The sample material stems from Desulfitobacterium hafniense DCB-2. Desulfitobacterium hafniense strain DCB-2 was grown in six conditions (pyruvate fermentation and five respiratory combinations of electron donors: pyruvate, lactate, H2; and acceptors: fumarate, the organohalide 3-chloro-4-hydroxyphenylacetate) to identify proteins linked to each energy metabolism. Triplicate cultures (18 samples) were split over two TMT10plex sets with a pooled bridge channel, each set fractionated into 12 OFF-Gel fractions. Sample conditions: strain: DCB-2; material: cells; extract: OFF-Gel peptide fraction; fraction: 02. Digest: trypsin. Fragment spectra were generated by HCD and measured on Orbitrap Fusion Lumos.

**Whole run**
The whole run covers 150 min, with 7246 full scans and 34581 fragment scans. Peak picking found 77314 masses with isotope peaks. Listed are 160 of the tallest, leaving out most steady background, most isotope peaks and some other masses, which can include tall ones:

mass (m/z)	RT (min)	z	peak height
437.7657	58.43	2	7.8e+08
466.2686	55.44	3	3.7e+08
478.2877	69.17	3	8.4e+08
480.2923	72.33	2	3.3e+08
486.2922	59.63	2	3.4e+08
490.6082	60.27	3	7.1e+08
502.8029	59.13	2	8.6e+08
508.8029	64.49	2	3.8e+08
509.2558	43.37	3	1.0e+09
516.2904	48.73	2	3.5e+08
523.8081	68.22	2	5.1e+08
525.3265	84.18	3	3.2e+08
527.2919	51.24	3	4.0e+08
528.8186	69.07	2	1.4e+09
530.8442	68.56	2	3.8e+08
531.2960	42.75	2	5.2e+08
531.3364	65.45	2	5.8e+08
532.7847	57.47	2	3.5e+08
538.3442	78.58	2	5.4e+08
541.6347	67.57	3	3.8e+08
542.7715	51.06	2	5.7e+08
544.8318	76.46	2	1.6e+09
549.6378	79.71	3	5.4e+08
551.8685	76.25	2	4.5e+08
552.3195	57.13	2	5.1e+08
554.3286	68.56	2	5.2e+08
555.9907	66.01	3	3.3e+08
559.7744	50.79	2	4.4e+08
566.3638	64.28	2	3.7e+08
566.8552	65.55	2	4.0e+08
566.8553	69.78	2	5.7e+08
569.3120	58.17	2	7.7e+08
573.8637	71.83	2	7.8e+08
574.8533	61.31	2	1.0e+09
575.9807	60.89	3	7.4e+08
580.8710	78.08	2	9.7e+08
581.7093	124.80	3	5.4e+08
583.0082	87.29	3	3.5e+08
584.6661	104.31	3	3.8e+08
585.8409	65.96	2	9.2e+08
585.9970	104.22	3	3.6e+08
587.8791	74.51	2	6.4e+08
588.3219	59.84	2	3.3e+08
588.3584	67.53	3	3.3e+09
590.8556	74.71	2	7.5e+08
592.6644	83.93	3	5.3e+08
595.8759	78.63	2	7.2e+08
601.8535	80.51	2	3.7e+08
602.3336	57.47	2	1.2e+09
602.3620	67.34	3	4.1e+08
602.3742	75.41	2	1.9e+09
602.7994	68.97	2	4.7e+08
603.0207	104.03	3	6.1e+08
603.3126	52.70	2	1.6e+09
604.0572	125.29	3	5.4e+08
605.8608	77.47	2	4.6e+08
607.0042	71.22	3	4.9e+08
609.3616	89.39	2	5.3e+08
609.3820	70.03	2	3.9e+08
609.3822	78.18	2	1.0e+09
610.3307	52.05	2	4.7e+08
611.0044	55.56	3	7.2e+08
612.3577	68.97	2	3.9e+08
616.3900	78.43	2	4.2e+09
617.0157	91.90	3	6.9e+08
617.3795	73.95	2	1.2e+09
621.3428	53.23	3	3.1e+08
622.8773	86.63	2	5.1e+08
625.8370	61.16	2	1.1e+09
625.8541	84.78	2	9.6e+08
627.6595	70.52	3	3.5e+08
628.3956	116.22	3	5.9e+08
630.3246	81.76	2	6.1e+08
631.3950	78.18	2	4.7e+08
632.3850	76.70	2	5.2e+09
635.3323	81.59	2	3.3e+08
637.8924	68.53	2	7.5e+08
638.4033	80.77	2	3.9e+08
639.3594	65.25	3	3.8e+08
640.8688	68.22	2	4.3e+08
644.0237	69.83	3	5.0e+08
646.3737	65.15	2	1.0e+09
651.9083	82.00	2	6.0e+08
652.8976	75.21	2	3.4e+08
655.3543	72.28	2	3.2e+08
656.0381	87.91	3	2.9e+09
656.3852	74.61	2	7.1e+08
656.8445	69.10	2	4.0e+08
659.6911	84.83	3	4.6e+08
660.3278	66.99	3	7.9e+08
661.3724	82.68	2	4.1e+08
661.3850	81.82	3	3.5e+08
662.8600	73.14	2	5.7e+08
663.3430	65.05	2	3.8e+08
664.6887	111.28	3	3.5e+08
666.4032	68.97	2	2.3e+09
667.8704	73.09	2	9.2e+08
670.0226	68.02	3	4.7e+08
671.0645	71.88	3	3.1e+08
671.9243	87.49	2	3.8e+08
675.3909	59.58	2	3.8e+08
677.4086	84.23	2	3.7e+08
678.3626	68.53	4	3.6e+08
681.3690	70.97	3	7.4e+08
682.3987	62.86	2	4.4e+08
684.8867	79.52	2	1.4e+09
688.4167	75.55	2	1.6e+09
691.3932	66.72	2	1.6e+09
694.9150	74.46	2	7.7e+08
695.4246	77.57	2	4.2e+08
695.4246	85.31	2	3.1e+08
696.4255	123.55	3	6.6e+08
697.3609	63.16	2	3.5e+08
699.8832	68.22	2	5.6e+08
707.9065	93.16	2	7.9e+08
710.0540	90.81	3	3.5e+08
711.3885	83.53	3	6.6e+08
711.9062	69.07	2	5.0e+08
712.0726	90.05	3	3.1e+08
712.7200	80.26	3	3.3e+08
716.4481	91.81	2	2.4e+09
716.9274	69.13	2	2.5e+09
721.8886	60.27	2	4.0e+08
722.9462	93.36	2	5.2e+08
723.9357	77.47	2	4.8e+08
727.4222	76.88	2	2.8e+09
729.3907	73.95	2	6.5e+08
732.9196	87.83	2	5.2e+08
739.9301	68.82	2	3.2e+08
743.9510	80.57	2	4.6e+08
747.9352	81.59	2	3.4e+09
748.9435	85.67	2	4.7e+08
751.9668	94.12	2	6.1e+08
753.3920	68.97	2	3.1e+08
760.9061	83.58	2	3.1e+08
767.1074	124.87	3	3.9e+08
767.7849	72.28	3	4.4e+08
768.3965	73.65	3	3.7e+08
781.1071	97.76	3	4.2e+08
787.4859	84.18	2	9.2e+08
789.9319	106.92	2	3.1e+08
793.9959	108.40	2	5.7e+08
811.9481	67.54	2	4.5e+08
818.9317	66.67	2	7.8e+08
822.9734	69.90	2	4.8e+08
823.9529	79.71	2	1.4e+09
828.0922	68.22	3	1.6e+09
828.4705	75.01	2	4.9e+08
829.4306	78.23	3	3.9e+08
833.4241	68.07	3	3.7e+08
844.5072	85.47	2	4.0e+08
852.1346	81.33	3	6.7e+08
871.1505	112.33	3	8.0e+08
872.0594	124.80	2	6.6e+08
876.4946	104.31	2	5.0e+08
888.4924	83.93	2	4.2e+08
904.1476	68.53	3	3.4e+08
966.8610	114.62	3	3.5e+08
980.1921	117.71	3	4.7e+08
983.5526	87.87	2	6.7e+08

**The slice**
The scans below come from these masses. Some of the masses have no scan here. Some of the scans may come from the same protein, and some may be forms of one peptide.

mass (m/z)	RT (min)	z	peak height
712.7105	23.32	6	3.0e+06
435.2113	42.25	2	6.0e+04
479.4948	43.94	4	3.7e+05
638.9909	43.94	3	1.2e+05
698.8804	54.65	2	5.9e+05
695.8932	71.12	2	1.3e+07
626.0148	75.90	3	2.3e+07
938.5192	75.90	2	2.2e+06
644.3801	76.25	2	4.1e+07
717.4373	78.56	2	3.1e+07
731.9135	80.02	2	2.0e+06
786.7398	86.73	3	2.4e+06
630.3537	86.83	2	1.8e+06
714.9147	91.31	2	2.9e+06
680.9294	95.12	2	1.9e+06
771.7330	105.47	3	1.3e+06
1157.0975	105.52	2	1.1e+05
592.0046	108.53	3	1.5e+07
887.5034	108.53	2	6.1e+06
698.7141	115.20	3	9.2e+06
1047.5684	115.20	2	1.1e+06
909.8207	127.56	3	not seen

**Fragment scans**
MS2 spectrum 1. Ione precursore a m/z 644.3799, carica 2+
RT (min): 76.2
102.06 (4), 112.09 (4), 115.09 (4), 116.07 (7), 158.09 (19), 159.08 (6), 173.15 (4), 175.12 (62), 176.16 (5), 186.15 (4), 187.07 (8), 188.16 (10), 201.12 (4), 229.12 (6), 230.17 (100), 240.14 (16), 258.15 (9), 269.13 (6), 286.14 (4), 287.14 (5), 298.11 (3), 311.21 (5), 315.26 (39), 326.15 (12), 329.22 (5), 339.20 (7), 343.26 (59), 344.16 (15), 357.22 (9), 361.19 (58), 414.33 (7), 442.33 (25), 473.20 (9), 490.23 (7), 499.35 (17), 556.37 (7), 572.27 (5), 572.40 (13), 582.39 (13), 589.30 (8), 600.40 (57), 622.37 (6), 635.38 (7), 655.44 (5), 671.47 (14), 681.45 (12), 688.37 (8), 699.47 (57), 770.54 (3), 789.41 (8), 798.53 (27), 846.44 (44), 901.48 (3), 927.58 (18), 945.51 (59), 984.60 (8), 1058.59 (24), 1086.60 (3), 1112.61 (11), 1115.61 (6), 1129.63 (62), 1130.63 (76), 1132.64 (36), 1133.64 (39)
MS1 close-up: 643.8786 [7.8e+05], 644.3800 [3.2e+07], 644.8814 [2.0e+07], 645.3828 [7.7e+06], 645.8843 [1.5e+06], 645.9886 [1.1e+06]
Marked peaks: 175.12 [y(1)+ +R], 361.19 [y(3)+ +GE], 490.23 [y(4)+ +E], 589.30 [y(5)+ +V], 688.37 [y(6)+ +V], 789.41 [y(7)+ +T], 846.44 [y(8)+ +G], 945.51 [y(9)+ +V], 343.26 [b(1)+ +(tmt)-L], 442.33 [b(2)+ +V], 499.35 [b(3)+ +G], 600.40 [b(4)+ +T], 699.47 [b(5)+ +V], 798.53 [b(6)+ +V], 927.58 [b(7)+ +E], 984.60 [b(8)+ +G], 158.09 [y(1)-NH3+], 287.14 [y(2)-NH3+], 344.16 [y(3)-NH3+], 473.20 [y(4)-NH3+], 572.27 [y(5)-NH3+], 582.39 [b(4)-H2O+], 681.45 [b(5)-H2O+], 315.26 [a(1)+], 414.33 [a(2)+], 572.40 [a(4)+], 671.47 [a(5)+], 770.54 [a(6)+], 635.38 [p-H2O++], 159.08 [GT internal], 187.07 [EG internal], 201.12 [TV internal], 229.12 [VE internal], 240.14 [VGT-H2O internal], 258.15 [VGT internal], 286.14 [VEG internal], 357.22 [VGTV internal], 102.06 [imm(E)], 112.09 [imm(R-NH3)], 230.17 [tag ion]
Suggested sequence: (tmt)-LVGTVVEGER
Confidence: almost certain

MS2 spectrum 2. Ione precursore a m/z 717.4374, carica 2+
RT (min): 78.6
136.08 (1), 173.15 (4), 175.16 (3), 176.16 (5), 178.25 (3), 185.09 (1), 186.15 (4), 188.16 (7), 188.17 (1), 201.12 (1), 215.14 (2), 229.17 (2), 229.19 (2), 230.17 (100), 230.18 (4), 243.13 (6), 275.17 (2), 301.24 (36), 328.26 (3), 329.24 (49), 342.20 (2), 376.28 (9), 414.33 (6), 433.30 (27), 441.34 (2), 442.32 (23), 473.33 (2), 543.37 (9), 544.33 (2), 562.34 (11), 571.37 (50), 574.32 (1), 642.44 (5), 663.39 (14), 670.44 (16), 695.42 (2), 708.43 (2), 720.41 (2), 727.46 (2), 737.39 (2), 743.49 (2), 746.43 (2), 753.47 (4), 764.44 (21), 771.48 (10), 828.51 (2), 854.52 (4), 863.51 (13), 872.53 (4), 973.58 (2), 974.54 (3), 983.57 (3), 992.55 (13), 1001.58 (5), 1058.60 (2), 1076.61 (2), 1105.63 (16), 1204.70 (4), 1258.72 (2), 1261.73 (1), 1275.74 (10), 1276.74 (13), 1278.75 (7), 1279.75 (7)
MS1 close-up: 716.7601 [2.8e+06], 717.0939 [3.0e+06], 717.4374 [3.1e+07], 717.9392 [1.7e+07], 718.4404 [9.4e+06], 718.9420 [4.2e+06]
Marked peaks: 376.28 [y(1)+ +K(tmt)], 433.30 [y(2)+ +G], 562.34 [y(3)+ +E], 663.39 [y(4)+ +T], 764.44 [y(5)+ +T], 863.51 [y(6)+ +V], 992.55 [y(7)+ +E], 1105.63 [y(8)+ +I], 329.24 [b(1)+ +(tmt)-V], 442.32 [b(2)+ +I], 571.37 [b(3)+ +E], 670.44 [b(4)+ +V], 771.48 [b(5)+ +T], 872.53 [b(6)+ +T], 1001.58 [b(7)+ +E], 1058.60 [b(8)+ +G], 544.33 [y(3)-H2O+], 746.43 [y(5)-H2O+], 974.54 [y(7)-H2O+], 753.47 [b(5)-H2O+], 854.52 [b(6)-H2O+], 983.57 [b(7)-H2O+], 301.24 [a(1)+], 414.33 [a(2)+], 543.37 [a(3)+], 642.44 [a(4)+], 743.49 [a(5)+], 973.58 [a(7)+], 708.43 [p-H2O++], 201.12 [VT internal], 215.14 [IE-CO internal], 243.13 [IE internal], 342.20 [IEV internal], 230.17 [tag ion]
Suggested sequence: (tmt)-VIEVTTEGK(tmt)
Confidence: almost certain

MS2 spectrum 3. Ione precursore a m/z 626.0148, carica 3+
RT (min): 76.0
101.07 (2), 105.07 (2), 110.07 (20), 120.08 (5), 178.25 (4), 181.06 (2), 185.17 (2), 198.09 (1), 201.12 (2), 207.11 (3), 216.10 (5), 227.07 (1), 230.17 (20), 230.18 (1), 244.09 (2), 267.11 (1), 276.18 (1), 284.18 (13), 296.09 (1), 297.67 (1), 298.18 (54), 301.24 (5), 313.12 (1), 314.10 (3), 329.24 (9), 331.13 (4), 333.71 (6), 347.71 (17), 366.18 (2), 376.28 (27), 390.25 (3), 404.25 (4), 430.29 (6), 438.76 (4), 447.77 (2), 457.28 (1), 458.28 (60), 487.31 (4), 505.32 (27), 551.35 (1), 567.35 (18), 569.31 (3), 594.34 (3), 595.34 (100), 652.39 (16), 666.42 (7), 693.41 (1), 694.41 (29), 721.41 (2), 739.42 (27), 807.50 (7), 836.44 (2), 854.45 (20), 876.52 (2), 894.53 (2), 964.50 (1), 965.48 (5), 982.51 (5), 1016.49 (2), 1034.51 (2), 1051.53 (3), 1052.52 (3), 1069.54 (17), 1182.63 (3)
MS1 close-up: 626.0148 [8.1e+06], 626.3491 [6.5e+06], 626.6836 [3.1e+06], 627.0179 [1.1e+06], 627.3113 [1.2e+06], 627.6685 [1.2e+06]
Marked peaks: 376.28 [y(1)+ +K(tmt)], 505.32 [y(2)+ +E], 652.39 [y(3)+ +F], 739.42 [y(4)+ +S], 854.45 [y(5)+ +D], 982.51 [y(6)+ +Q], 1069.54 [y(7)+ +S], 1182.63 [y(8)+ +I], 329.24 [b(1)+ +(tmt)-V], 458.28 [b(2)+ +E], 595.34 [b(3)+ +H], 298.18 [b(3)++], 694.41 [b(4)+ +V], 347.71 [b(4)++], 807.50 [b(5)+ +I], 404.25 [b(5)++], 894.53 [b(6)+ +S], 447.77 [b(6)++], 569.31 [b(8)++ +QD], 487.31 [y(2)-H2O+], 721.41 [y(4)-H2O+], 836.44 [y(5)-H2O+], 964.50 [y(6)-H2O+], 965.48 [y(6)-NH3+], 1051.53 [y(7)-H2O+], 1052.52 [y(7)-NH3+], 876.52 [b(6)-H2O+], 438.76 [b(6)-H2O++], 301.24 [a(1)+], 430.29 [a(2)+], 567.35 [a(3)+], 666.42 [a(4)+], 198.09 [SQ-H2O internal], 201.12 [IS internal], 216.10 [SQ internal], 244.09 [QD internal], 267.11 [EH internal], 313.12 [SQD-H2O internal], 331.13 [SQD internal], 366.18 [EHV internal], 101.07 [imm(Q)], 110.07 [imm(H)], 120.08 [imm(F)], 230.17 [tag ion]
Suggested sequence: (tmt)-VEHVISQDSFEK(tmt)
Confidence: almost certain

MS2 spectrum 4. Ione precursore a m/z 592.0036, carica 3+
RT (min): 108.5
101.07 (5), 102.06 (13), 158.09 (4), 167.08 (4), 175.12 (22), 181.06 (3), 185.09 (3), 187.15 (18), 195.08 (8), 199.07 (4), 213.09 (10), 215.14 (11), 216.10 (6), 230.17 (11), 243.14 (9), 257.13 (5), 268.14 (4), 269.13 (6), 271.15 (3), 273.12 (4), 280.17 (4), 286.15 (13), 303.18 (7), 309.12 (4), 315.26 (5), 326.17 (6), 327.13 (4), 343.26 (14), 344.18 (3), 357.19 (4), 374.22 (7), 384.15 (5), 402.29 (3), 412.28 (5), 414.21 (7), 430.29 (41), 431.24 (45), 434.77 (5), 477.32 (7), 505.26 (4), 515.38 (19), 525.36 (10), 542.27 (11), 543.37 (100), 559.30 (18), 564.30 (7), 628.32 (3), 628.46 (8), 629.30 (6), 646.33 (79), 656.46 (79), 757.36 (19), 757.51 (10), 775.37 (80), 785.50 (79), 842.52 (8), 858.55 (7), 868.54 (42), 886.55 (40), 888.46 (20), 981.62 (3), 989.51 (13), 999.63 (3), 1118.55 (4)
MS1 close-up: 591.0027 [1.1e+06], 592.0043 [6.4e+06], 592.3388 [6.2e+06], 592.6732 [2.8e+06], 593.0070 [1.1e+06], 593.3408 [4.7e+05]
Marked peaks: 175.12 [y(1)+ +R], 303.18 [y(2)+ +Q], 374.22 [y(3)+ +A], 431.24 [y(4)+ +G], 559.30 [y(5)+ +Q], 646.33 [y(6)+ +S], 775.37 [y(7)+ +E], 888.46 [y(8)+ +L], 989.51 [y(9)+ +T], 1118.55 [y(10)+ +E], 343.26 [b(1)+ +(tmt)-L], 430.29 [b(2)+ +S], 543.37 [b(3)+ +L], 656.46 [b(4)+ +L], 785.50 [b(5)+ +E], 886.55 [b(6)+ +T], 999.63 [b(7)+ +L], 158.09 [y(1)-NH3+], 286.15 [y(2)-NH3+], 357.19 [y(3)-NH3+], 414.21 [y(4)-NH3+], 542.27 [y(5)-NH3+], 628.32 [y(6)-H2O+], 629.30 [y(6)-NH3+], 757.36 [y(7)-H2O+], 412.28 [b(2)-H2O+], 525.36 [b(3)-H2O+], 868.54 [b(6)-H2O+], 981.62 [b(7)-H2O+], 315.26 [a(1)+], 402.29 [a(2)+], 515.38 [a(3)+], 628.46 [a(4)+], 757.51 [a(5)+], 858.55 [a(6)+], 187.15 [TL-CO internal], 215.14 [TL internal], 216.10 [SQ internal], 243.14 [LE internal], 257.13 [QGA internal], 273.12 [SQG internal], 326.17 [LET-H2O internal], 344.18 [LET internal], 101.07 [imm(Q)], 102.06 [imm(E)], 230.17 [tag ion]
Suggested sequence: (tmt)-LSLLETLESQGAQR
Confidence: almost certain

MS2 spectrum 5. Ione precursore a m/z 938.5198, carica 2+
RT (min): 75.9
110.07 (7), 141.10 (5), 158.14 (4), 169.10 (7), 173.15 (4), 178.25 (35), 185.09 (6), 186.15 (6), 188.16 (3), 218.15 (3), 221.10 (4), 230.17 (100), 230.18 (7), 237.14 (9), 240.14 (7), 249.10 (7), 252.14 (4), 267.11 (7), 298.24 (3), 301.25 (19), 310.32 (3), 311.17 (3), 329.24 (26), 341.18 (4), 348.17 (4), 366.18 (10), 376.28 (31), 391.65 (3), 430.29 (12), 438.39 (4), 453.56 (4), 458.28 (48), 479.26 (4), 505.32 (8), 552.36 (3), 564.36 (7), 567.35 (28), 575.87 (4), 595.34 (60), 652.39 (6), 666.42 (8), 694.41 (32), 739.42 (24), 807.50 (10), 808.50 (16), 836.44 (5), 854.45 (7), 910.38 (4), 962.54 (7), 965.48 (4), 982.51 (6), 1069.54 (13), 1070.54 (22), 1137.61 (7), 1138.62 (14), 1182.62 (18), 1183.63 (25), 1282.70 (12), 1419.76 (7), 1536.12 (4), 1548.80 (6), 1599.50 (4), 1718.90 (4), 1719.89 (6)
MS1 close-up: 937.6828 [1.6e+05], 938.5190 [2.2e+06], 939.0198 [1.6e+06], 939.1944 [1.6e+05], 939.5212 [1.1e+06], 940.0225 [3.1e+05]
The same neutral mass as scan 3, in a different charge state and at about the same time. Recurring here: scan 3's y(1)+, y(2)+, y(3)+, y(4)+, y(5)+, y(6)+, y(7)+ and y(8)+.
Marked peaks: 376.28 [y(1)+ +K(tmt)], 505.32 [y(2)+ +E], 652.39 [y(3)+ +F], 739.42 [y(4)+ +S], 854.45 [y(5)+ +D], 982.51 [y(6)+ +Q], 1069.54 [y(7)+ +S], 1182.62 [y(8)+ +I], 329.24 [b(1)+ +(tmt)-V], 458.28 [b(2)+ +E], 595.34 [b(3)+ +H], 694.41 [b(4)+ +V], 807.50 [b(5)+ +I], 1137.61 [b(8)+ +SQD], 836.44 [y(5)-H2O+], 965.48 [y(6)-NH3+], 301.25 [a(1)+], 430.29 [a(2)+], 567.35 [a(3)+], 666.42 [a(4)+], 237.14 [HV internal], 249.10 [EH-H2O internal], 267.11 [EH internal], 348.17 [EHV-H2O internal], 366.18 [EHV internal], 479.26 [EHVI internal], 110.07 [imm(H)], 230.17 [tag ion], 1183.63 [y(8)+ M+1]
Suggested sequence: (tmt)-VEHVISQDSFEK(tmt)
Confidence: almost certain

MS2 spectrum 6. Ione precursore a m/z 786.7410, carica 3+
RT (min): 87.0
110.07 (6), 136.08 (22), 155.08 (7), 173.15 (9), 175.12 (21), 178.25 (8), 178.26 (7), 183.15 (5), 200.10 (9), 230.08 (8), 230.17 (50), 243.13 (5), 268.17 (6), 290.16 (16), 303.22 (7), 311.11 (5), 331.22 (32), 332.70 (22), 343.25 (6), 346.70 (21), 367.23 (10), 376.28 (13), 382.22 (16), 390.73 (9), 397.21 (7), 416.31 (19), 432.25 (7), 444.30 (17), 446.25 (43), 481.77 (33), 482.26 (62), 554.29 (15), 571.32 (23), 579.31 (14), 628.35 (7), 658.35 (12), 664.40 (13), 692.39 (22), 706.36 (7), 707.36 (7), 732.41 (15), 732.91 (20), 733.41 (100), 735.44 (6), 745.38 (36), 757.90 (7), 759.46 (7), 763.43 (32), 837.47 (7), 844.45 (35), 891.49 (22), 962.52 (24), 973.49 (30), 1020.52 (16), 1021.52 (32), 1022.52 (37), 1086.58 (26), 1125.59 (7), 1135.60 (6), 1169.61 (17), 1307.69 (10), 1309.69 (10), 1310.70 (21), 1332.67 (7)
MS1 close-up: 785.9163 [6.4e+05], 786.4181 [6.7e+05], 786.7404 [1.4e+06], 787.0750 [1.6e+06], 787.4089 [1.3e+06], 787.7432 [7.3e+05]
Marked peaks: 175.12 [y(1)+ +R], 571.32 [y(5)+], 658.35 [y(6)+ +S], 745.38 [y(7)+ +S], 844.45 [y(8)+ +V], 973.49 [y(9)+ +E], 1086.58 [y(10)+ +L], 367.23 [b(1)+ +(tmt)-H], 482.26 [b(2)+ +D], 579.31 [b(3)+ +P], 290.16 [b(3)++], 692.39 [b(4)+ +I], 346.70 [b(4)++], 763.43 [b(5)+ +A], 382.22 [b(5)++], 891.49 [b(6)+ +Q], 446.25 [b(6)++], 962.52 [b(7)+ +A], 481.77 [b(7)++], 1125.59 [b(8)+ +Y], 554.29 [y(5)-NH3+], 1169.61 [y(11)-CH4SO+], 1332.67 [y(12)-CH4SO+], 664.40 [a(4)+], 735.44 [a(5)+], 155.08 [PG internal], 200.10 [AQ internal], 243.13 [LE internal], 268.17 [PGL internal], 311.11 [YM(ox) internal], 397.21 [DPIA internal], 110.07 [imm(H)], 136.08 [imm(Y)], 230.17 [tag ion]
Suggested sequence: (tmt)-HDPIAQAYM(ox)LEVSSPGLER
Confidence: almost certain

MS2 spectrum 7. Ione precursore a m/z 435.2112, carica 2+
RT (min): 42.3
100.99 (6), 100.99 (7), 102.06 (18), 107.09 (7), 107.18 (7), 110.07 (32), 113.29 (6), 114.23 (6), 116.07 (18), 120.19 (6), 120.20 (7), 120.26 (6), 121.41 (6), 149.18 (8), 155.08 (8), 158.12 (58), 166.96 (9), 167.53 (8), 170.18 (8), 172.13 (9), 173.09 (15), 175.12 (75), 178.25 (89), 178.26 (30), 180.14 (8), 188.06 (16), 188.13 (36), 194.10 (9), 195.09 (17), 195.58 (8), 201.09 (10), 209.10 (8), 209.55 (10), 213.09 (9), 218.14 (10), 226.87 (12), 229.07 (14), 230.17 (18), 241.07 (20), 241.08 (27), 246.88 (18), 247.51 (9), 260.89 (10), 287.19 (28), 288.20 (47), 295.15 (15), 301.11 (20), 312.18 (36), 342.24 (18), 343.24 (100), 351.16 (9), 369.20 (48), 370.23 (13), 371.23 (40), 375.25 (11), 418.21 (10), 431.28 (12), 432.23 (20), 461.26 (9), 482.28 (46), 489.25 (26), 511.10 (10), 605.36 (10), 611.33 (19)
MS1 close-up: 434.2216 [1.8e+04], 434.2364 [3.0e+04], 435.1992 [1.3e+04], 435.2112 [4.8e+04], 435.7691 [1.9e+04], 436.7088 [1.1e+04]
Marked peaks: none made
Suggested sequence: none found

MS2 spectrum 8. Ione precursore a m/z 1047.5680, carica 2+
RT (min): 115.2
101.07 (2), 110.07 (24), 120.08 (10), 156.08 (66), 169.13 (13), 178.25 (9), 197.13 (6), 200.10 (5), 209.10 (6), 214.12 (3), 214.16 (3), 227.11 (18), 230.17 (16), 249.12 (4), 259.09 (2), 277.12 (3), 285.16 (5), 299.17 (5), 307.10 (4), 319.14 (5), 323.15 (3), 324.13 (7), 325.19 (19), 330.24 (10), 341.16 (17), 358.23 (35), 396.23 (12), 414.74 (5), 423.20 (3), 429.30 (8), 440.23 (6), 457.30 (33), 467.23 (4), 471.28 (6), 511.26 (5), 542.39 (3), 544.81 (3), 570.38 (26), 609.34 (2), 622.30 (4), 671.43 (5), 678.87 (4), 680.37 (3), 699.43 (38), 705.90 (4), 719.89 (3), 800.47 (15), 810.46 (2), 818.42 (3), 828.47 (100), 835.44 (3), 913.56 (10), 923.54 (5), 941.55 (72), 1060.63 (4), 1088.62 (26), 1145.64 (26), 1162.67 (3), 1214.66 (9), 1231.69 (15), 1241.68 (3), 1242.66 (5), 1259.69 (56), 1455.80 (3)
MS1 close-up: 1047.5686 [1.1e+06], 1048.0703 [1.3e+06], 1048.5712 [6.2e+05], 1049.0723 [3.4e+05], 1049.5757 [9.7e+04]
Marked peaks: 156.08 [y(1)+ +H], 227.11 [y(2)+ +A], 341.16 [y(3)+ +N], 440.23 [y(4)+ +V], 511.26 [y(5)+ +A], 835.44 [y(8)+ +PVQ], 358.23 [b(1)+ +(tmt)-Q], 457.30 [b(2)+ +V], 570.38 [b(3)+ +L], 699.43 [b(4)+ +E], 828.47 [b(5)+ +E], 941.55 [b(6)+ +I], 1088.62 [b(7)+ +F], 1145.64 [b(8)+ +G], 1259.69 [b(9)+ +N], 1455.80 [b(11)+ +PV], 209.10 [y(2)-H2O+], 323.15 [y(3)-H2O+], 324.13 [y(3)-NH3+], 423.20 [y(4)-NH3+], 622.30 [y(6)-NH3+], 818.42 [y(8)-NH3+], 810.46 [b(5)-H2O+], 923.54 [b(6)-H2O+], 1241.68 [b(9)-H2O+], 1242.66 [b(9)-NH3+], 330.24 [a(1)+], 429.30 [a(2)+], 542.39 [a(3)+], 671.43 [a(4)+], 800.47 [a(5)+], 913.56 [a(6)+], 1060.63 [a(7)+], 1231.69 [a(9)+], 169.13 [PV-CO internal], 197.13 [PV internal], 200.10 [QA internal], 214.12 [VN internal], 259.09 [EE internal], 285.16 [AVN internal], 299.17 [VQA internal], 319.14 [FGN internal], 325.19 [PVQ internal], 396.23 [PVQA internal], 609.34 [PVQAVN internal], 101.07 [imm(Q)], 110.07 [imm(H)], 120.08 [imm(F)], 230.17 [tag ion]
Suggested sequence: (tmt)-QVLEEIFGNPVQAVNAH
Confidence: almost certain

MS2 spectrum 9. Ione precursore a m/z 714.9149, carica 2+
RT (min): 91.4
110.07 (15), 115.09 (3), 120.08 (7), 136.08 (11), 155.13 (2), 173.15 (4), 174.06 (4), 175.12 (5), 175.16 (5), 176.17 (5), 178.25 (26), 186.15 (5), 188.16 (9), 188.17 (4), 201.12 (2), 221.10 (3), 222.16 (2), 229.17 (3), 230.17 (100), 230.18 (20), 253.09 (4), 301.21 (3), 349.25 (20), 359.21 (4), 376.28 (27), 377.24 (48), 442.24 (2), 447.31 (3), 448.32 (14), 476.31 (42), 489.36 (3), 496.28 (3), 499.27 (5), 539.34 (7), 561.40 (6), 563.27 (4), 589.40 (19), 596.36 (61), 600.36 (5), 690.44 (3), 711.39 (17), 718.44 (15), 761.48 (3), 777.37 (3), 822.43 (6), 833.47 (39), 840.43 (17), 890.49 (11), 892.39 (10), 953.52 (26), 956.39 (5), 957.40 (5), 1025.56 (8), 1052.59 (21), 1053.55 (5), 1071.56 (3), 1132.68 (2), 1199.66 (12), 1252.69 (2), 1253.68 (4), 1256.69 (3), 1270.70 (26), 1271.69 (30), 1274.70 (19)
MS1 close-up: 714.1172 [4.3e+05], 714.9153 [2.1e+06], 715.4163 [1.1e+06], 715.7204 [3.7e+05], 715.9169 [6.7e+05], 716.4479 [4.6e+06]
Marked peaks: 376.28 [y(1)+ +K(tmt)], 539.34 [y(2)+ +Y], 596.36 [y(3)+ +G], 711.39 [y(4)+ +D], 840.43 [y(5)+ +E], 953.52 [y(6)+ +L], 1052.59 [y(7)+ +V], 377.24 [b(1)+ +(tmt)-F], 476.31 [b(2)+ +V], 589.40 [b(3)+ +L], 718.44 [b(4)+ +E], 833.47 [b(5)+ +D], 890.49 [b(6)+ +G], 1053.55 [b(7)+ +Y], 822.43 [y(5)-H2O+], 349.25 [a(1)+], 448.32 [a(2)+], 561.40 [a(3)+], 690.44 [a(4)+], 1025.56 [a(7)+], 120.08 [imm(F)], 136.08 [imm(Y)], 230.17 [tag ion]
Suggested sequence: (tmt)-FVLEDGYK(tmt)
Confidence: almost certain

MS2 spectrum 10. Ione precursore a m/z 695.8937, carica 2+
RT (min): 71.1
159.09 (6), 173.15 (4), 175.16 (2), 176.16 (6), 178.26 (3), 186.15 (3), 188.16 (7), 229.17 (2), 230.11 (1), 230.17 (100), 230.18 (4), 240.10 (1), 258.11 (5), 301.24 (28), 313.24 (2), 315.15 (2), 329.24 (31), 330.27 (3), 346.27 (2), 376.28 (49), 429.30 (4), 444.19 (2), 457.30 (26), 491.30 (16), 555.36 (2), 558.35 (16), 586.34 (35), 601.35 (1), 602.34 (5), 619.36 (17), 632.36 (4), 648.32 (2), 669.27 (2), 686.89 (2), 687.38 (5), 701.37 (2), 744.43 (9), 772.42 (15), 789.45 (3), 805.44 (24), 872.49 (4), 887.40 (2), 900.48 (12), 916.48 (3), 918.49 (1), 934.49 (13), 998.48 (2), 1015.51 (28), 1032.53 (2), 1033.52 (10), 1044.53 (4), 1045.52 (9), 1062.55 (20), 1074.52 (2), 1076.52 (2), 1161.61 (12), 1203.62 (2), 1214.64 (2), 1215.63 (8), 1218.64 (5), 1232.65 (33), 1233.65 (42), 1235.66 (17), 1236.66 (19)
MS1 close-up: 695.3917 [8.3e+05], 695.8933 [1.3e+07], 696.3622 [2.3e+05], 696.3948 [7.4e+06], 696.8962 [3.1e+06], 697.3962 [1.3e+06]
Marked peaks: 376.28 [y(1)+ +K(tmt)], 491.30 [y(2)+ +D], 619.36 [y(3)+ +Q], 805.44 [y(4)+ +W], 934.49 [y(5)+ +E], 1062.55 [y(6)+ +Q], 329.24 [b(1)+ +(tmt)-V], 457.30 [b(2)+ +Q], 586.34 [b(3)+ +E], 772.42 [b(4)+ +W], 900.48 [b(5)+ +Q], 1015.51 [b(6)+ +D], 601.35 [y(3)-H2O+], 602.34 [y(3)-NH3+], 916.48 [y(5)-H2O+], 1044.53 [y(6)-H2O+], 1045.52 [y(6)-NH3+], 998.48 [b(6)-NH3+], 301.24 [a(1)+], 429.30 [a(2)+], 558.35 [a(3)+], 744.43 [a(4)+], 872.49 [a(5)+], 686.89 [p-H2O++], 687.38 [p-NH3++], 230.11 [QE-CO internal], 240.10 [QE-H2O internal], 258.11 [QE internal], 315.15 [WQ internal], 444.19 [QEW internal], 159.09 [imm(W)], 230.17 [tag ion]
Suggested sequence: (tmt)-VQEWQDK(tmt)
Confidence: almost certain

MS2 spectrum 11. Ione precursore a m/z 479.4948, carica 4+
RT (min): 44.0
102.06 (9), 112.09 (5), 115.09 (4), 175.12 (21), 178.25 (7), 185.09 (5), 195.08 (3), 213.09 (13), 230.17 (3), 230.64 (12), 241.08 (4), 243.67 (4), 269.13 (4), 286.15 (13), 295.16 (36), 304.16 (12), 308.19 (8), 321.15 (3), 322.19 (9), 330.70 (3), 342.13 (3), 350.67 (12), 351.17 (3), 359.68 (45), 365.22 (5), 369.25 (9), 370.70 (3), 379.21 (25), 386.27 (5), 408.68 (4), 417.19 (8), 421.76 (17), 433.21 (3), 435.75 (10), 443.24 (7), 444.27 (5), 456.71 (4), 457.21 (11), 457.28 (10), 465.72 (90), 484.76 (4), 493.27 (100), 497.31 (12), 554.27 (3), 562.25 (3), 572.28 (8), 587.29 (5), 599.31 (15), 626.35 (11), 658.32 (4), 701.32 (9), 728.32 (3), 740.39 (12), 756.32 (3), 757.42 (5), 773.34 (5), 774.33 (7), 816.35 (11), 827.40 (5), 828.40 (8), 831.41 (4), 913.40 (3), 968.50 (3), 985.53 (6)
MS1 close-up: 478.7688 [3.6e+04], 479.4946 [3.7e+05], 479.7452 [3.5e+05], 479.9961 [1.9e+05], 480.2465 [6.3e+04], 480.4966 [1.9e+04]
Marked peaks: 175.12 [y(1)+ +R], 304.16 [y(2)+ +E], 230.64 [y(3)++ +R], 295.16 [y(4)++ +E], 359.68 [y(5)++ +E], 417.19 [y(6)++ +D], 465.72 [y(7)++ +P], 701.32 [y(11)++], 386.27 [b(1)+ +(tmt)-R], 322.19 [b(3)++ +QE], 757.42 [b(4)+ +N], 379.21 [b(4)++], 435.75 [b(5)++ +L], 985.53 [b(6)+ +D], 493.27 [b(6)++], 599.31 [b(8)++ +PD], 286.15 [y(2)-H2O+], 443.24 [y(3)-NH3+], 572.28 [y(4)-NH3+], 350.67 [y(5)-H2O++], 351.17 [y(5)-NH3++], 816.35 [y(6)-NH3+], 408.68 [y(6)-NH3++], 913.40 [y(7)-NH3+], 456.71 [y(7)-H2O++], 457.21 [y(7)-NH3++], 497.31 [b(2)-NH3+], 626.35 [b(3)-NH3+], 740.39 [b(4)-NH3+], 370.70 [b(4)-NH3++], 968.50 [b(6)-NH3+], 484.76 [b(6)-NH3++], 185.09 [DP-CO internal], 213.09 [DP internal], 342.13 [PDE internal], 756.32 [PDEERE internal], 102.06 [imm(E)], 112.09 [imm(R-NH3)], 230.17 [tag ion]
Suggested sequence: (tmt)-RQENLDPDEERER
Confidence: almost certain

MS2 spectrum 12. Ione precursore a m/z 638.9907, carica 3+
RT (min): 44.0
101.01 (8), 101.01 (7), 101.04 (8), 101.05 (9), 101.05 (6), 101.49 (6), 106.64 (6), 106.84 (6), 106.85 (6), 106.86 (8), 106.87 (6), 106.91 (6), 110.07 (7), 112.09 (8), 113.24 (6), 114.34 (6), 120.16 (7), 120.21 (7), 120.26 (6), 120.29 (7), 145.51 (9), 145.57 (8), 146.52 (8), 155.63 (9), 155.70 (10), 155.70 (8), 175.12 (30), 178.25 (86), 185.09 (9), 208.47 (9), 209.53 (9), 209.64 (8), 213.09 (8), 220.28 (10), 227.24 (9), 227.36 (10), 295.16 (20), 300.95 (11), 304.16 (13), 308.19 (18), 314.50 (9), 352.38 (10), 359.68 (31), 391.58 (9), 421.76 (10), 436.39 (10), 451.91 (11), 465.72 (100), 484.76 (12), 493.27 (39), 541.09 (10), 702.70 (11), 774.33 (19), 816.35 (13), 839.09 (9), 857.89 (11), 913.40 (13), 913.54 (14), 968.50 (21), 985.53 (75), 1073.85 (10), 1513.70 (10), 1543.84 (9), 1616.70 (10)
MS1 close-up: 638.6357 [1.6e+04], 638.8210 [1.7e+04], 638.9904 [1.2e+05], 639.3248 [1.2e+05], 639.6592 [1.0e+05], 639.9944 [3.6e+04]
Same neutral mass as scan 11, at another charge and at about the same time. Recurring here: scan 11's b(6)+, b(6)++, y(1)+, y(2)+, y(4)++, y(5)++ and y(7)++.
Marked peaks: 175.12 [y(1)+ +R], 304.16 [y(2)+ +E], 295.16 [y(4)++ +ER], 359.68 [y(5)++ +E], 465.72 [y(7)++ +PD], 985.53 [b(6)+], 493.27 [b(6)++], 816.35 [y(6)-NH3+], 913.40 [y(7)-NH3+], 968.50 [b(6)-NH3+], 484.76 [b(6)-NH3++], 185.09 [DP-CO internal], 213.09 [DP internal], 112.09 [imm(R-NH3)]
Suggested sequence: (tmt)-RQENLDPDEERER
Confidence: highly likely

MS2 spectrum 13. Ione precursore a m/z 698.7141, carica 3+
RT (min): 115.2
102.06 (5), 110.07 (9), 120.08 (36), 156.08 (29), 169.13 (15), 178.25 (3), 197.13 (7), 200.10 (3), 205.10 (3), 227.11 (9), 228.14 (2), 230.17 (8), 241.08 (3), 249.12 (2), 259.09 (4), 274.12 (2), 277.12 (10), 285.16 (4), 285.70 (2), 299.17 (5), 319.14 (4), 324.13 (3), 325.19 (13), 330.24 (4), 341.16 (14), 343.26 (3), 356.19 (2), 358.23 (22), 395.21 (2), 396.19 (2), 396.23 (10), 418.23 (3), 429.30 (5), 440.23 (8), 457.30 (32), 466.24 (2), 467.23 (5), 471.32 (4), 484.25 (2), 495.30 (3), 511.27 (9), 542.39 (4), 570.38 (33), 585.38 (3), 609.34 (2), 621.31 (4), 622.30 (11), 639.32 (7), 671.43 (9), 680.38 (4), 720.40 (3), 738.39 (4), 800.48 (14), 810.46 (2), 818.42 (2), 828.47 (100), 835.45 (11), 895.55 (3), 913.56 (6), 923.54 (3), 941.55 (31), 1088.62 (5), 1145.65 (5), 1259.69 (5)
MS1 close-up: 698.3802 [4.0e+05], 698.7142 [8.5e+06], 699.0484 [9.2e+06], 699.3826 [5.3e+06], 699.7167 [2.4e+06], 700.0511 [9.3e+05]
Same neutral mass as scan 8, at another charge and at about the same time. Recurring here: that scan's b(8)+, b(9)+, y(1)+, y(2)+, y(3)+, y(4)+, y(5)+ and y(8)+.
Marked peaks: 156.08 [y(1)+ +H], 227.11 [y(2)+ +A], 341.16 [y(3)+ +N], 440.23 [y(4)+ +V], 511.27 [y(5)+ +A], 639.32 [y(6)+ +Q], 738.39 [y(7)+ +V], 835.45 [y(8)+ +P], 418.23 [y(8)++], 358.23 [b(1)+ +(tmt)-Q], 457.30 [b(2)+ +V], 570.38 [b(3)+ +L], 828.47 [b(5)+ +EE], 941.55 [b(6)+ +I], 1088.62 [b(7)+ +F], 1145.65 [b(8)+ +G], 1259.69 [b(9)+ +N], 324.13 [y(3)-NH3+], 622.30 [y(6)-NH3+], 818.42 [y(8)-NH3+], 810.46 [b(5)-H2O+], 923.54 [b(6)-H2O+], 330.24 [a(1)+], 429.30 [a(2)+], 542.39 [a(3)+], 800.48 [a(5)+], 913.56 [a(6)+], 169.13 [PV-CO internal], 197.13 [PV internal], 200.10 [QA internal], 205.10 [FG internal], 228.14 [VQ internal], 241.08 [EE-H2O internal], 259.09 [EE internal], 285.16 [AVN internal], 299.17 [VQA internal], 319.14 [FGN internal], 325.19 [PVQ internal], 356.19 [AVNA internal], 396.23 [PVQA internal], 495.30 [PVQAV internal], 609.34 [PVQAVN internal], 102.06 [imm(E)], 110.07 [imm(H)], 120.08 [imm(F)], 230.17 [tag ion]
Suggested sequence: (tmt)-QVLEEIFGNPVQAVNAH
Confidence: almost certain

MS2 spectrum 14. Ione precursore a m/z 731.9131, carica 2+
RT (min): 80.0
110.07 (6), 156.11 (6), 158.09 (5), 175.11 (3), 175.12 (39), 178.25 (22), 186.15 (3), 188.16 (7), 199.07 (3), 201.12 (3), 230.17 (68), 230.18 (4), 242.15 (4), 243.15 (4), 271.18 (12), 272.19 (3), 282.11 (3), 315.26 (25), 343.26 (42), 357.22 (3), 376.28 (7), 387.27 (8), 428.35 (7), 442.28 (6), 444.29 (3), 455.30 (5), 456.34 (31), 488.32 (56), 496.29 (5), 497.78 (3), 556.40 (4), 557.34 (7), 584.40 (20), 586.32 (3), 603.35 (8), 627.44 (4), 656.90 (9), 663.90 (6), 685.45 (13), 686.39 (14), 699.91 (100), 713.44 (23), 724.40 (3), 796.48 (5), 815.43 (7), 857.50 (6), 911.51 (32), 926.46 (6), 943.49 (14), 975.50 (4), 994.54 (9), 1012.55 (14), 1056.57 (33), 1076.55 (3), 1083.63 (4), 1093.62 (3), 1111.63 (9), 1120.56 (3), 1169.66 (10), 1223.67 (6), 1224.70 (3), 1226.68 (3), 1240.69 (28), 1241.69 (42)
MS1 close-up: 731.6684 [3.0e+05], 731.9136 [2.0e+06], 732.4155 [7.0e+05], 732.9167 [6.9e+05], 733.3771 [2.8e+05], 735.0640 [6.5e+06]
Marked peaks: 175.12 [y(1)+ +R], 387.27 [y(3)+ +VI], 488.32 [y(4)+ +T], 603.35 [y(5)+ +D], 1120.56 [y(9)+], 343.26 [b(1)+ +(tmt)-L], 456.34 [b(2)+ +I], 584.40 [b(3)+ +Q], 713.44 [b(4)+ +E], 975.50 [b(6)+ +M(ox)D], 1076.55 [b(7)+ +T], 158.09 [y(1)-NH3+], 271.18 [y(2)-NH3+], 586.32 [y(5)-NH3+], 686.39 [y(6)-CH4SO+], 815.43 [y(7)-CH4SO+], 943.49 [y(8)-CH4SO+], 1056.57 [y(9)-CH4SO+], 796.48 [b(5)-CH4SO+], 911.51 [b(6)-CH4SO+], 1012.55 [b(7)-CH4SO+], 1111.63 [b(8)-CH4SO+], 315.26 [a(1)+], 428.35 [a(2)+], 556.40 [a(3)+], 685.45 [a(4)+], 699.91 [p-CH4SO++], 230.17 [tag ion]
Suggested sequence: (tmt)-LIQEM(ox)DTVIR
Confidence: almost certain

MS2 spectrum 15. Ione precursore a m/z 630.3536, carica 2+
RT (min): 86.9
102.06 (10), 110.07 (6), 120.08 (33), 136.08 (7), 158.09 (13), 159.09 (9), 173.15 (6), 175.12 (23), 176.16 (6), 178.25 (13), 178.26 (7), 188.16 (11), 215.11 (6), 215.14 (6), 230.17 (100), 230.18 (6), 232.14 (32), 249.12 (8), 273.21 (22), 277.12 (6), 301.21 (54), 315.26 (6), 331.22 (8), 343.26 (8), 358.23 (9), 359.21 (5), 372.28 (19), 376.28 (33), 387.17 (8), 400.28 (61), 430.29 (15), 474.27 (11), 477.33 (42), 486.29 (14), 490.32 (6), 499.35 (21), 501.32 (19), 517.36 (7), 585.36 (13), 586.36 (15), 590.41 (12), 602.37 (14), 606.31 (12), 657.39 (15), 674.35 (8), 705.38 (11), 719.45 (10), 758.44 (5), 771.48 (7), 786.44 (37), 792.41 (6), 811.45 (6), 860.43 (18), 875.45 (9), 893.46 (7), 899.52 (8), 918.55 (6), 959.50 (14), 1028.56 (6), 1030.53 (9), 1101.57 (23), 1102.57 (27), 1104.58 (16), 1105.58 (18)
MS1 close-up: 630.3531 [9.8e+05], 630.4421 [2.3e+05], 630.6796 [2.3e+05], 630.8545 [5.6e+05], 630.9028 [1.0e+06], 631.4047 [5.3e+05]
Marked peaks: 175.12 [y(1)+ +R], 232.14 [y(2)+ +G], 474.27 [y(4)+ +IE], 674.35 [y(6)+ +AE], 860.43 [y(7)+ +W], 959.50 [y(8)+ +V], 301.21 [b(1)+ +(tmt)-A], 400.28 [b(2)+ +V], 586.36 [b(3)+ +W], 657.39 [b(4)+ +A], 786.44 [b(5)+ +E], 899.52 [b(6)+ +I], 1028.56 [b(7)+ +E], 158.09 [y(1)-NH3+], 215.11 [y(2)-NH3+], 273.21 [a(1)+], 372.28 [a(2)+], 758.44 [a(5)+], 387.17 [WAE internal], 102.06 [imm(E)], 159.09 [imm(W)], 230.17 [tag ion]
Suggested sequence: (tmt)-AVWAEIEGR
Confidence: almost certain

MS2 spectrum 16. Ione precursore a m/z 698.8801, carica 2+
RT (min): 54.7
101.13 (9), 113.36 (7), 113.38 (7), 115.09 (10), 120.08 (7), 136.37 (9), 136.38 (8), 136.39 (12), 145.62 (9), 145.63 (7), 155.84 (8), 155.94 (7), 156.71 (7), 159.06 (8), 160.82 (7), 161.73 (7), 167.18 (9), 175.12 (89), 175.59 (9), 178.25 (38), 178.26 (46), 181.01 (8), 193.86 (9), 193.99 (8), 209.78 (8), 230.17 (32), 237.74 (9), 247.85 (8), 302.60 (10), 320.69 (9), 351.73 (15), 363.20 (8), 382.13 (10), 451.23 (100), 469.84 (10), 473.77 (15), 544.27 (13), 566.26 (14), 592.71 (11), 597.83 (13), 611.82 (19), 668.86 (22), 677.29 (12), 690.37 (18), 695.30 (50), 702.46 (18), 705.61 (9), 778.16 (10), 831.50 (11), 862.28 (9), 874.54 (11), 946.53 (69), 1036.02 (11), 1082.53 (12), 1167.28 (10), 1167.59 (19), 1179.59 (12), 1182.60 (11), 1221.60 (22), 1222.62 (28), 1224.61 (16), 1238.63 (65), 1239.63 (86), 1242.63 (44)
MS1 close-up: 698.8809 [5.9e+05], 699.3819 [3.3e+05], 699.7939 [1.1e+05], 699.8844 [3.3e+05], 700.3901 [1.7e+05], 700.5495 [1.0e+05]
Marked peaks: 175.12 [y(1)+ +R], 451.23 [y(3)+ +FE], 566.26 [y(4)+ +D], 695.30 [y(5)+ +E], 702.46 [b(2)+ +(tmt)-K(tmt)D], 831.50 [b(3)+ +E], 946.53 [b(4)+ +D], 473.77 [b(4)++], 611.82 [b(6)++ +FE], 677.29 [y(5)-H2O+], 690.37 [p-NH3++], 120.08 [imm(F)], 230.17 [tag ion]
Suggested sequence: (tmt)-K(tmt)DEDFER
Confidence: more likely than not

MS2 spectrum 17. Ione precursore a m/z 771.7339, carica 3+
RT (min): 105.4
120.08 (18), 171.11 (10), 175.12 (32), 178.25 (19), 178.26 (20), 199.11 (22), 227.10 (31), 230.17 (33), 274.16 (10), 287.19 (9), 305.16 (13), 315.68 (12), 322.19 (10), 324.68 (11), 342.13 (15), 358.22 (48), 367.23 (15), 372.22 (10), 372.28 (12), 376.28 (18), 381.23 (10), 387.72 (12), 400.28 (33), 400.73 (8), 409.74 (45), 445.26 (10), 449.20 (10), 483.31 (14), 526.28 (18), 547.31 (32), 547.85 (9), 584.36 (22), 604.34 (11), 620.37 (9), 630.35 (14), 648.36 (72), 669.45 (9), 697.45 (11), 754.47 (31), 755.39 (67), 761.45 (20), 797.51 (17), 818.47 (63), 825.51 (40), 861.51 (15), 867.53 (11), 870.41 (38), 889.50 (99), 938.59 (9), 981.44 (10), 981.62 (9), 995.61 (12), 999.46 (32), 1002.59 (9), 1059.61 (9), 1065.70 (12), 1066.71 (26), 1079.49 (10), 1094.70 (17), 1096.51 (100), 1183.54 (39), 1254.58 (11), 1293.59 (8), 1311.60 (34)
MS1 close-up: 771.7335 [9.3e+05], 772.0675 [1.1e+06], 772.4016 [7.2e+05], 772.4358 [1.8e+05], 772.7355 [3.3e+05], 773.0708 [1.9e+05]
Marked peaks: 175.12 [y(1)+ +R], 322.19 [y(2)+ +F], 526.28 [y(4)+ +GF], 755.39 [y(6)+ +TQ], 870.41 [y(7)+ +D], 999.46 [y(8)+ +E], 1096.51 [y(9)+ +P], 1183.54 [y(10)+ +S], 1254.58 [y(11)+ +A], 1311.60 [y(12)+ +G], 287.19 [b(1)+ +(tmt)-G], 400.28 [b(2)+ +L], 547.31 [b(3)+ +M(ox)], 648.36 [b(4)+ +T], 761.45 [b(5)+ +I], 818.47 [b(6)+ +G], 889.50 [b(7)+ +A], 1002.59 [b(8)+ +L], 1059.61 [b(9)+ +G], 305.16 [y(2)-NH3+], 981.44 [y(8)-H2O+], 1079.49 [y(9)-NH3+], 1293.59 [y(12)-H2O+], 483.31 [b(3)-CH4SO+], 584.36 [b(4)-CH4SO+], 630.35 [b(4)-H2O+], 697.45 [b(5)-CH4SO+], 754.47 [b(6)-CH4SO+], 825.51 [b(7)-CH4SO+], 938.59 [b(8)-CH4SO+], 995.61 [b(9)-CH4SO+], 372.28 [a(2)+], 620.37 [a(4)+], 861.51 [a(7)+], 171.11 [IG internal], 199.11 [PE-CO internal], 227.10 [PE internal], 342.13 [PED internal], 120.08 [imm(F)], 230.17 [tag ion]
Suggested sequence: (tmt)-GLM(ox)TIGALGASPEDTQGFFR
Confidence: almost certain

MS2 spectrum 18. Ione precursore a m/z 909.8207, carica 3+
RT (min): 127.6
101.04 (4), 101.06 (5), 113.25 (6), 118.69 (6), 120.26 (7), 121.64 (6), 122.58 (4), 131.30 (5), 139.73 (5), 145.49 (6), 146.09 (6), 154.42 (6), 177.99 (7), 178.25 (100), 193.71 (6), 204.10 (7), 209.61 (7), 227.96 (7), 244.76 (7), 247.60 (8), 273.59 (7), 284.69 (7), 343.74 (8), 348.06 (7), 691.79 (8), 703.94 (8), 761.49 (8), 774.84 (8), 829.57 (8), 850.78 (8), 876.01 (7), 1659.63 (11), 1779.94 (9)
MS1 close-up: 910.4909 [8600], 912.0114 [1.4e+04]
Marked peaks: none made
Suggested sequence: none found

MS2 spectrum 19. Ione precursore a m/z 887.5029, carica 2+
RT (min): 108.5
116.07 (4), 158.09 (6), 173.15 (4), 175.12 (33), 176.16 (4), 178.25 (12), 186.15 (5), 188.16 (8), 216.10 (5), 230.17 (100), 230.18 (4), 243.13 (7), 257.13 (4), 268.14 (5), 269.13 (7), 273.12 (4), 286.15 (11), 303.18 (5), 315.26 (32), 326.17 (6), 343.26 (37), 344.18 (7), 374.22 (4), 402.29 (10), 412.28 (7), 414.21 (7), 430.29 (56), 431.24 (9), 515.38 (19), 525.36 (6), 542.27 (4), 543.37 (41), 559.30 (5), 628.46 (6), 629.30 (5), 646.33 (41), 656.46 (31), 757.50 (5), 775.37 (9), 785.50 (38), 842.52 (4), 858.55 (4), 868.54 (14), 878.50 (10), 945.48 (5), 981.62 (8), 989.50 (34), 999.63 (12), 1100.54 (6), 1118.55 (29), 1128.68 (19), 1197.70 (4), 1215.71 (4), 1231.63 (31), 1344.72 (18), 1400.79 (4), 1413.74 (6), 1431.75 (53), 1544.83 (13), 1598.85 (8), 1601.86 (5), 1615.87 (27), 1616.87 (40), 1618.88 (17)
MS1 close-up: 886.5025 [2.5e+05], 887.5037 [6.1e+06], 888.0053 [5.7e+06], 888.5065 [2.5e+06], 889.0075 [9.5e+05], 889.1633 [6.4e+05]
Same neutral mass as scan 4, in a different charge state and at about the same time. The peaks in common include that scan's y(2)+, y(3)+, y(4)+, y(5)+, y(6)+, y(7)+, y(9)+ and y(10)+.
Marked peaks: 175.12 [y(1)+ +R], 303.18 [y(2)+ +Q], 374.22 [y(3)+ +A], 431.24 [y(4)+ +G], 559.30 [y(5)+ +Q], 646.33 [y(6)+ +S], 775.37 [y(7)+ +E], 989.50 [y(9)+ +TL], 1118.55 [y(10)+ +E], 1231.63 [y(11)+ +L], 1344.72 [y(12)+ +L], 1431.75 [y(13)+ +S], 343.26 [b(1)+ +(tmt)-L], 430.29 [b(2)+ +S], 543.37 [b(3)+ +L], 656.46 [b(4)+ +L], 785.50 [b(5)+ +E], 999.63 [b(7)+ +TL], 1128.68 [b(8)+ +E], 1215.71 [b(9)+ +S], 1400.79 [b(11)+ +QG], 158.09 [y(1)-NH3+], 286.15 [y(2)-NH3+], 414.21 [y(4)-NH3+], 542.27 [y(5)-NH3+], 629.30 [y(6)-NH3+], 1100.54 [y(10)-H2O+], 1413.74 [y(13)-H2O+], 412.28 [b(2)-H2O+], 525.36 [b(3)-H2O+], 868.54 [b(6)-H2O+], 981.62 [b(7)-H2O+], 1197.70 [b(9)-H2O+], 315.26 [a(1)+], 402.29 [a(2)+], 515.38 [a(3)+], 628.46 [a(4)+], 757.50 [a(5)+], 878.50 [p-H2O++], 216.10 [SQ internal], 243.13 [LE internal], 257.13 [QGA internal], 273.12 [SQG internal], 326.17 [LET-H2O internal], 344.18 [LET internal], 230.17 [tag ion]
Suggested sequence: (tmt)-LSLLETLESQGAQR
Confidence: almost certain

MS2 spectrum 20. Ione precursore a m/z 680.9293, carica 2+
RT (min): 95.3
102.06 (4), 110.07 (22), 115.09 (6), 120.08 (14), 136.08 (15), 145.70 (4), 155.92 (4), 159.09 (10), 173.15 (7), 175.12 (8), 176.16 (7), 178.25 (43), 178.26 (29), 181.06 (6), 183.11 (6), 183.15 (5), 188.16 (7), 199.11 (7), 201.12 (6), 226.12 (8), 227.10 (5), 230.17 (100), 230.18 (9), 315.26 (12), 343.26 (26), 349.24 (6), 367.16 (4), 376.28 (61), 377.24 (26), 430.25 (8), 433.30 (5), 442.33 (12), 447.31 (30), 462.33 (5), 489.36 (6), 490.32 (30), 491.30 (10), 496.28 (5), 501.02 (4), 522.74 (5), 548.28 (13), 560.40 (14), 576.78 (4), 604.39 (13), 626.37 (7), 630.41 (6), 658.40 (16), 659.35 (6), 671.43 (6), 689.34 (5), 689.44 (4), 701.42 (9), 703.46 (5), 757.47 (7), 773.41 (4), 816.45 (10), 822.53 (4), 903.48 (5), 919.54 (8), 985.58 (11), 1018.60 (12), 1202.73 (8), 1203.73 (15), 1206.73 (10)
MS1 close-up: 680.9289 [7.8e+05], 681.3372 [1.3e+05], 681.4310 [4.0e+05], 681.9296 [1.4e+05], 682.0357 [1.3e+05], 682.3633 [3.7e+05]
Marked peaks: 376.28 [y(1)+ +K(tmt)], 491.30 [y(2)+ +D], 604.39 [y(3)+ +L], 703.46 [y(4)+ +V], 919.54 [y(6)+ +SE], 1018.60 [y(7)+ +V], 343.26 [b(1)+ +(tmt)-L], 442.33 [b(2)+ +V], 658.40 [b(4)+ +SE], 757.47 [b(5)+ +V], 985.58 [b(7)+ +LD], 315.26 [a(1)+], 630.41 [a(4)+], 102.06 [imm(E)], 230.17 [tag ion]
Suggested sequence: (tmt)-LVSEVLDK(tmt)
Confidence: almost certain

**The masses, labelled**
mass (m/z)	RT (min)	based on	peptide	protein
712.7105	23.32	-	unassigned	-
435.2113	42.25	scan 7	unassigned	-
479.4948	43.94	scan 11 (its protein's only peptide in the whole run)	(tmt)-RQENLDPDEERER	Uncharacterized protein (B8FW75) (rests on one peptide)
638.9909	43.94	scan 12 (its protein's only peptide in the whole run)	(tmt)-RQENLDPDEERER	Uncharacterized protein (B8FW75) (rests on one peptide)
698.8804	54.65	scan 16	(tmt)-K(tmt)DEDFER (uncertain)	rimP, if the peptide is right
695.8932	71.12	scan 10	(tmt)-VQEWQDK(tmt)	Pyridoxal phosphate homeostasis protein (B8FT41)
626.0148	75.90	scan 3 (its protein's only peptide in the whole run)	(tmt)-VEHVISQDSFEK(tmt)	Iron (Metal) dependent repressor, DtxR family (B8FQ14) (rests on one peptide)
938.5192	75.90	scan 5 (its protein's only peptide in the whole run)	(tmt)-VEHVISQDSFEK(tmt)	Iron (Metal) dependent repressor, DtxR family (B8FQ14) (rests on one peptide)
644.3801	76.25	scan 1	(tmt)-LVGTVVEGER	Riboflavin biosynthesis protein (B8FR02)
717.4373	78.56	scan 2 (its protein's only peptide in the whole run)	(tmt)-VIEVTTEGK(tmt)	GerMN domain-containing protein (B8FY72) (rests on one peptide)
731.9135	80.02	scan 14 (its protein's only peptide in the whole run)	(tmt)-LIQEM(ox)DTVIR	Diacylglycerol kinase catalytic region (B8FTI7) (rests on one peptide)
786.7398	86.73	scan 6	(tmt)-HDPIAQAYM(ox)LEVSSPGLER	rimP
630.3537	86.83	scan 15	(tmt)-AVWAEIEGR	Riboflavin biosynthesis protein (B8FR02)
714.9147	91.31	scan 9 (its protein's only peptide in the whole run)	(tmt)-FVLEDGYK(tmt)	Beta-lactamase domain protein (B8FXU8) (rests on one peptide)
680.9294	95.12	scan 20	(tmt)-LVSEVLDK(tmt)	rimP
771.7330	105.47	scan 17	(tmt)-GLM(ox)TIGALGASPEDTQGFFR	Pyridoxal phosphate homeostasis protein (B8FT41)
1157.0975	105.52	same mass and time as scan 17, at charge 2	(tmt)-GLM(ox)TIGALGASPEDTQGFFR	Pyridoxal phosphate homeostasis protein (B8FT41)
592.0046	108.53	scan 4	(tmt)-LSLLETLESQGAQR	Pyridoxal phosphate homeostasis protein (B8FT41)
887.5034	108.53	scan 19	(tmt)-LSLLETLESQGAQR	Pyridoxal phosphate homeostasis protein (B8FT41)
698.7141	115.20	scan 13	(tmt)-QVLEEIFGNPVQAVNAH	Riboflavin biosynthesis protein (B8FR02)
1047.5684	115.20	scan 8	(tmt)-QVLEEIFGNPVQAVNAH	Riboflavin biosynthesis protein (B8FR02)
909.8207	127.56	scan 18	unassigned	-

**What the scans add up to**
- Scans 1, 8, 13 and 15: 3 peptides of Riboflavin biosynthesis protein (Dhaf_3672, B8FR02). These scans cover residues 187-196, 223-231 and 302-318 of its 318 residues.
- Scans 4, 10, 17 and 19: 3 peptides of Pyridoxal phosphate homeostasis protein (Dhaf_4047, B8FT41). These scans cover residues 58-64, 101-114 and 157-176 of its 233 residues.
- Scans 6 and 20: 2 peptides of Ribosome maturation factor RimP (rimP, B8FR10). These scans cover residues 59-85 of its 152 residues. Scan 16 may belong here too.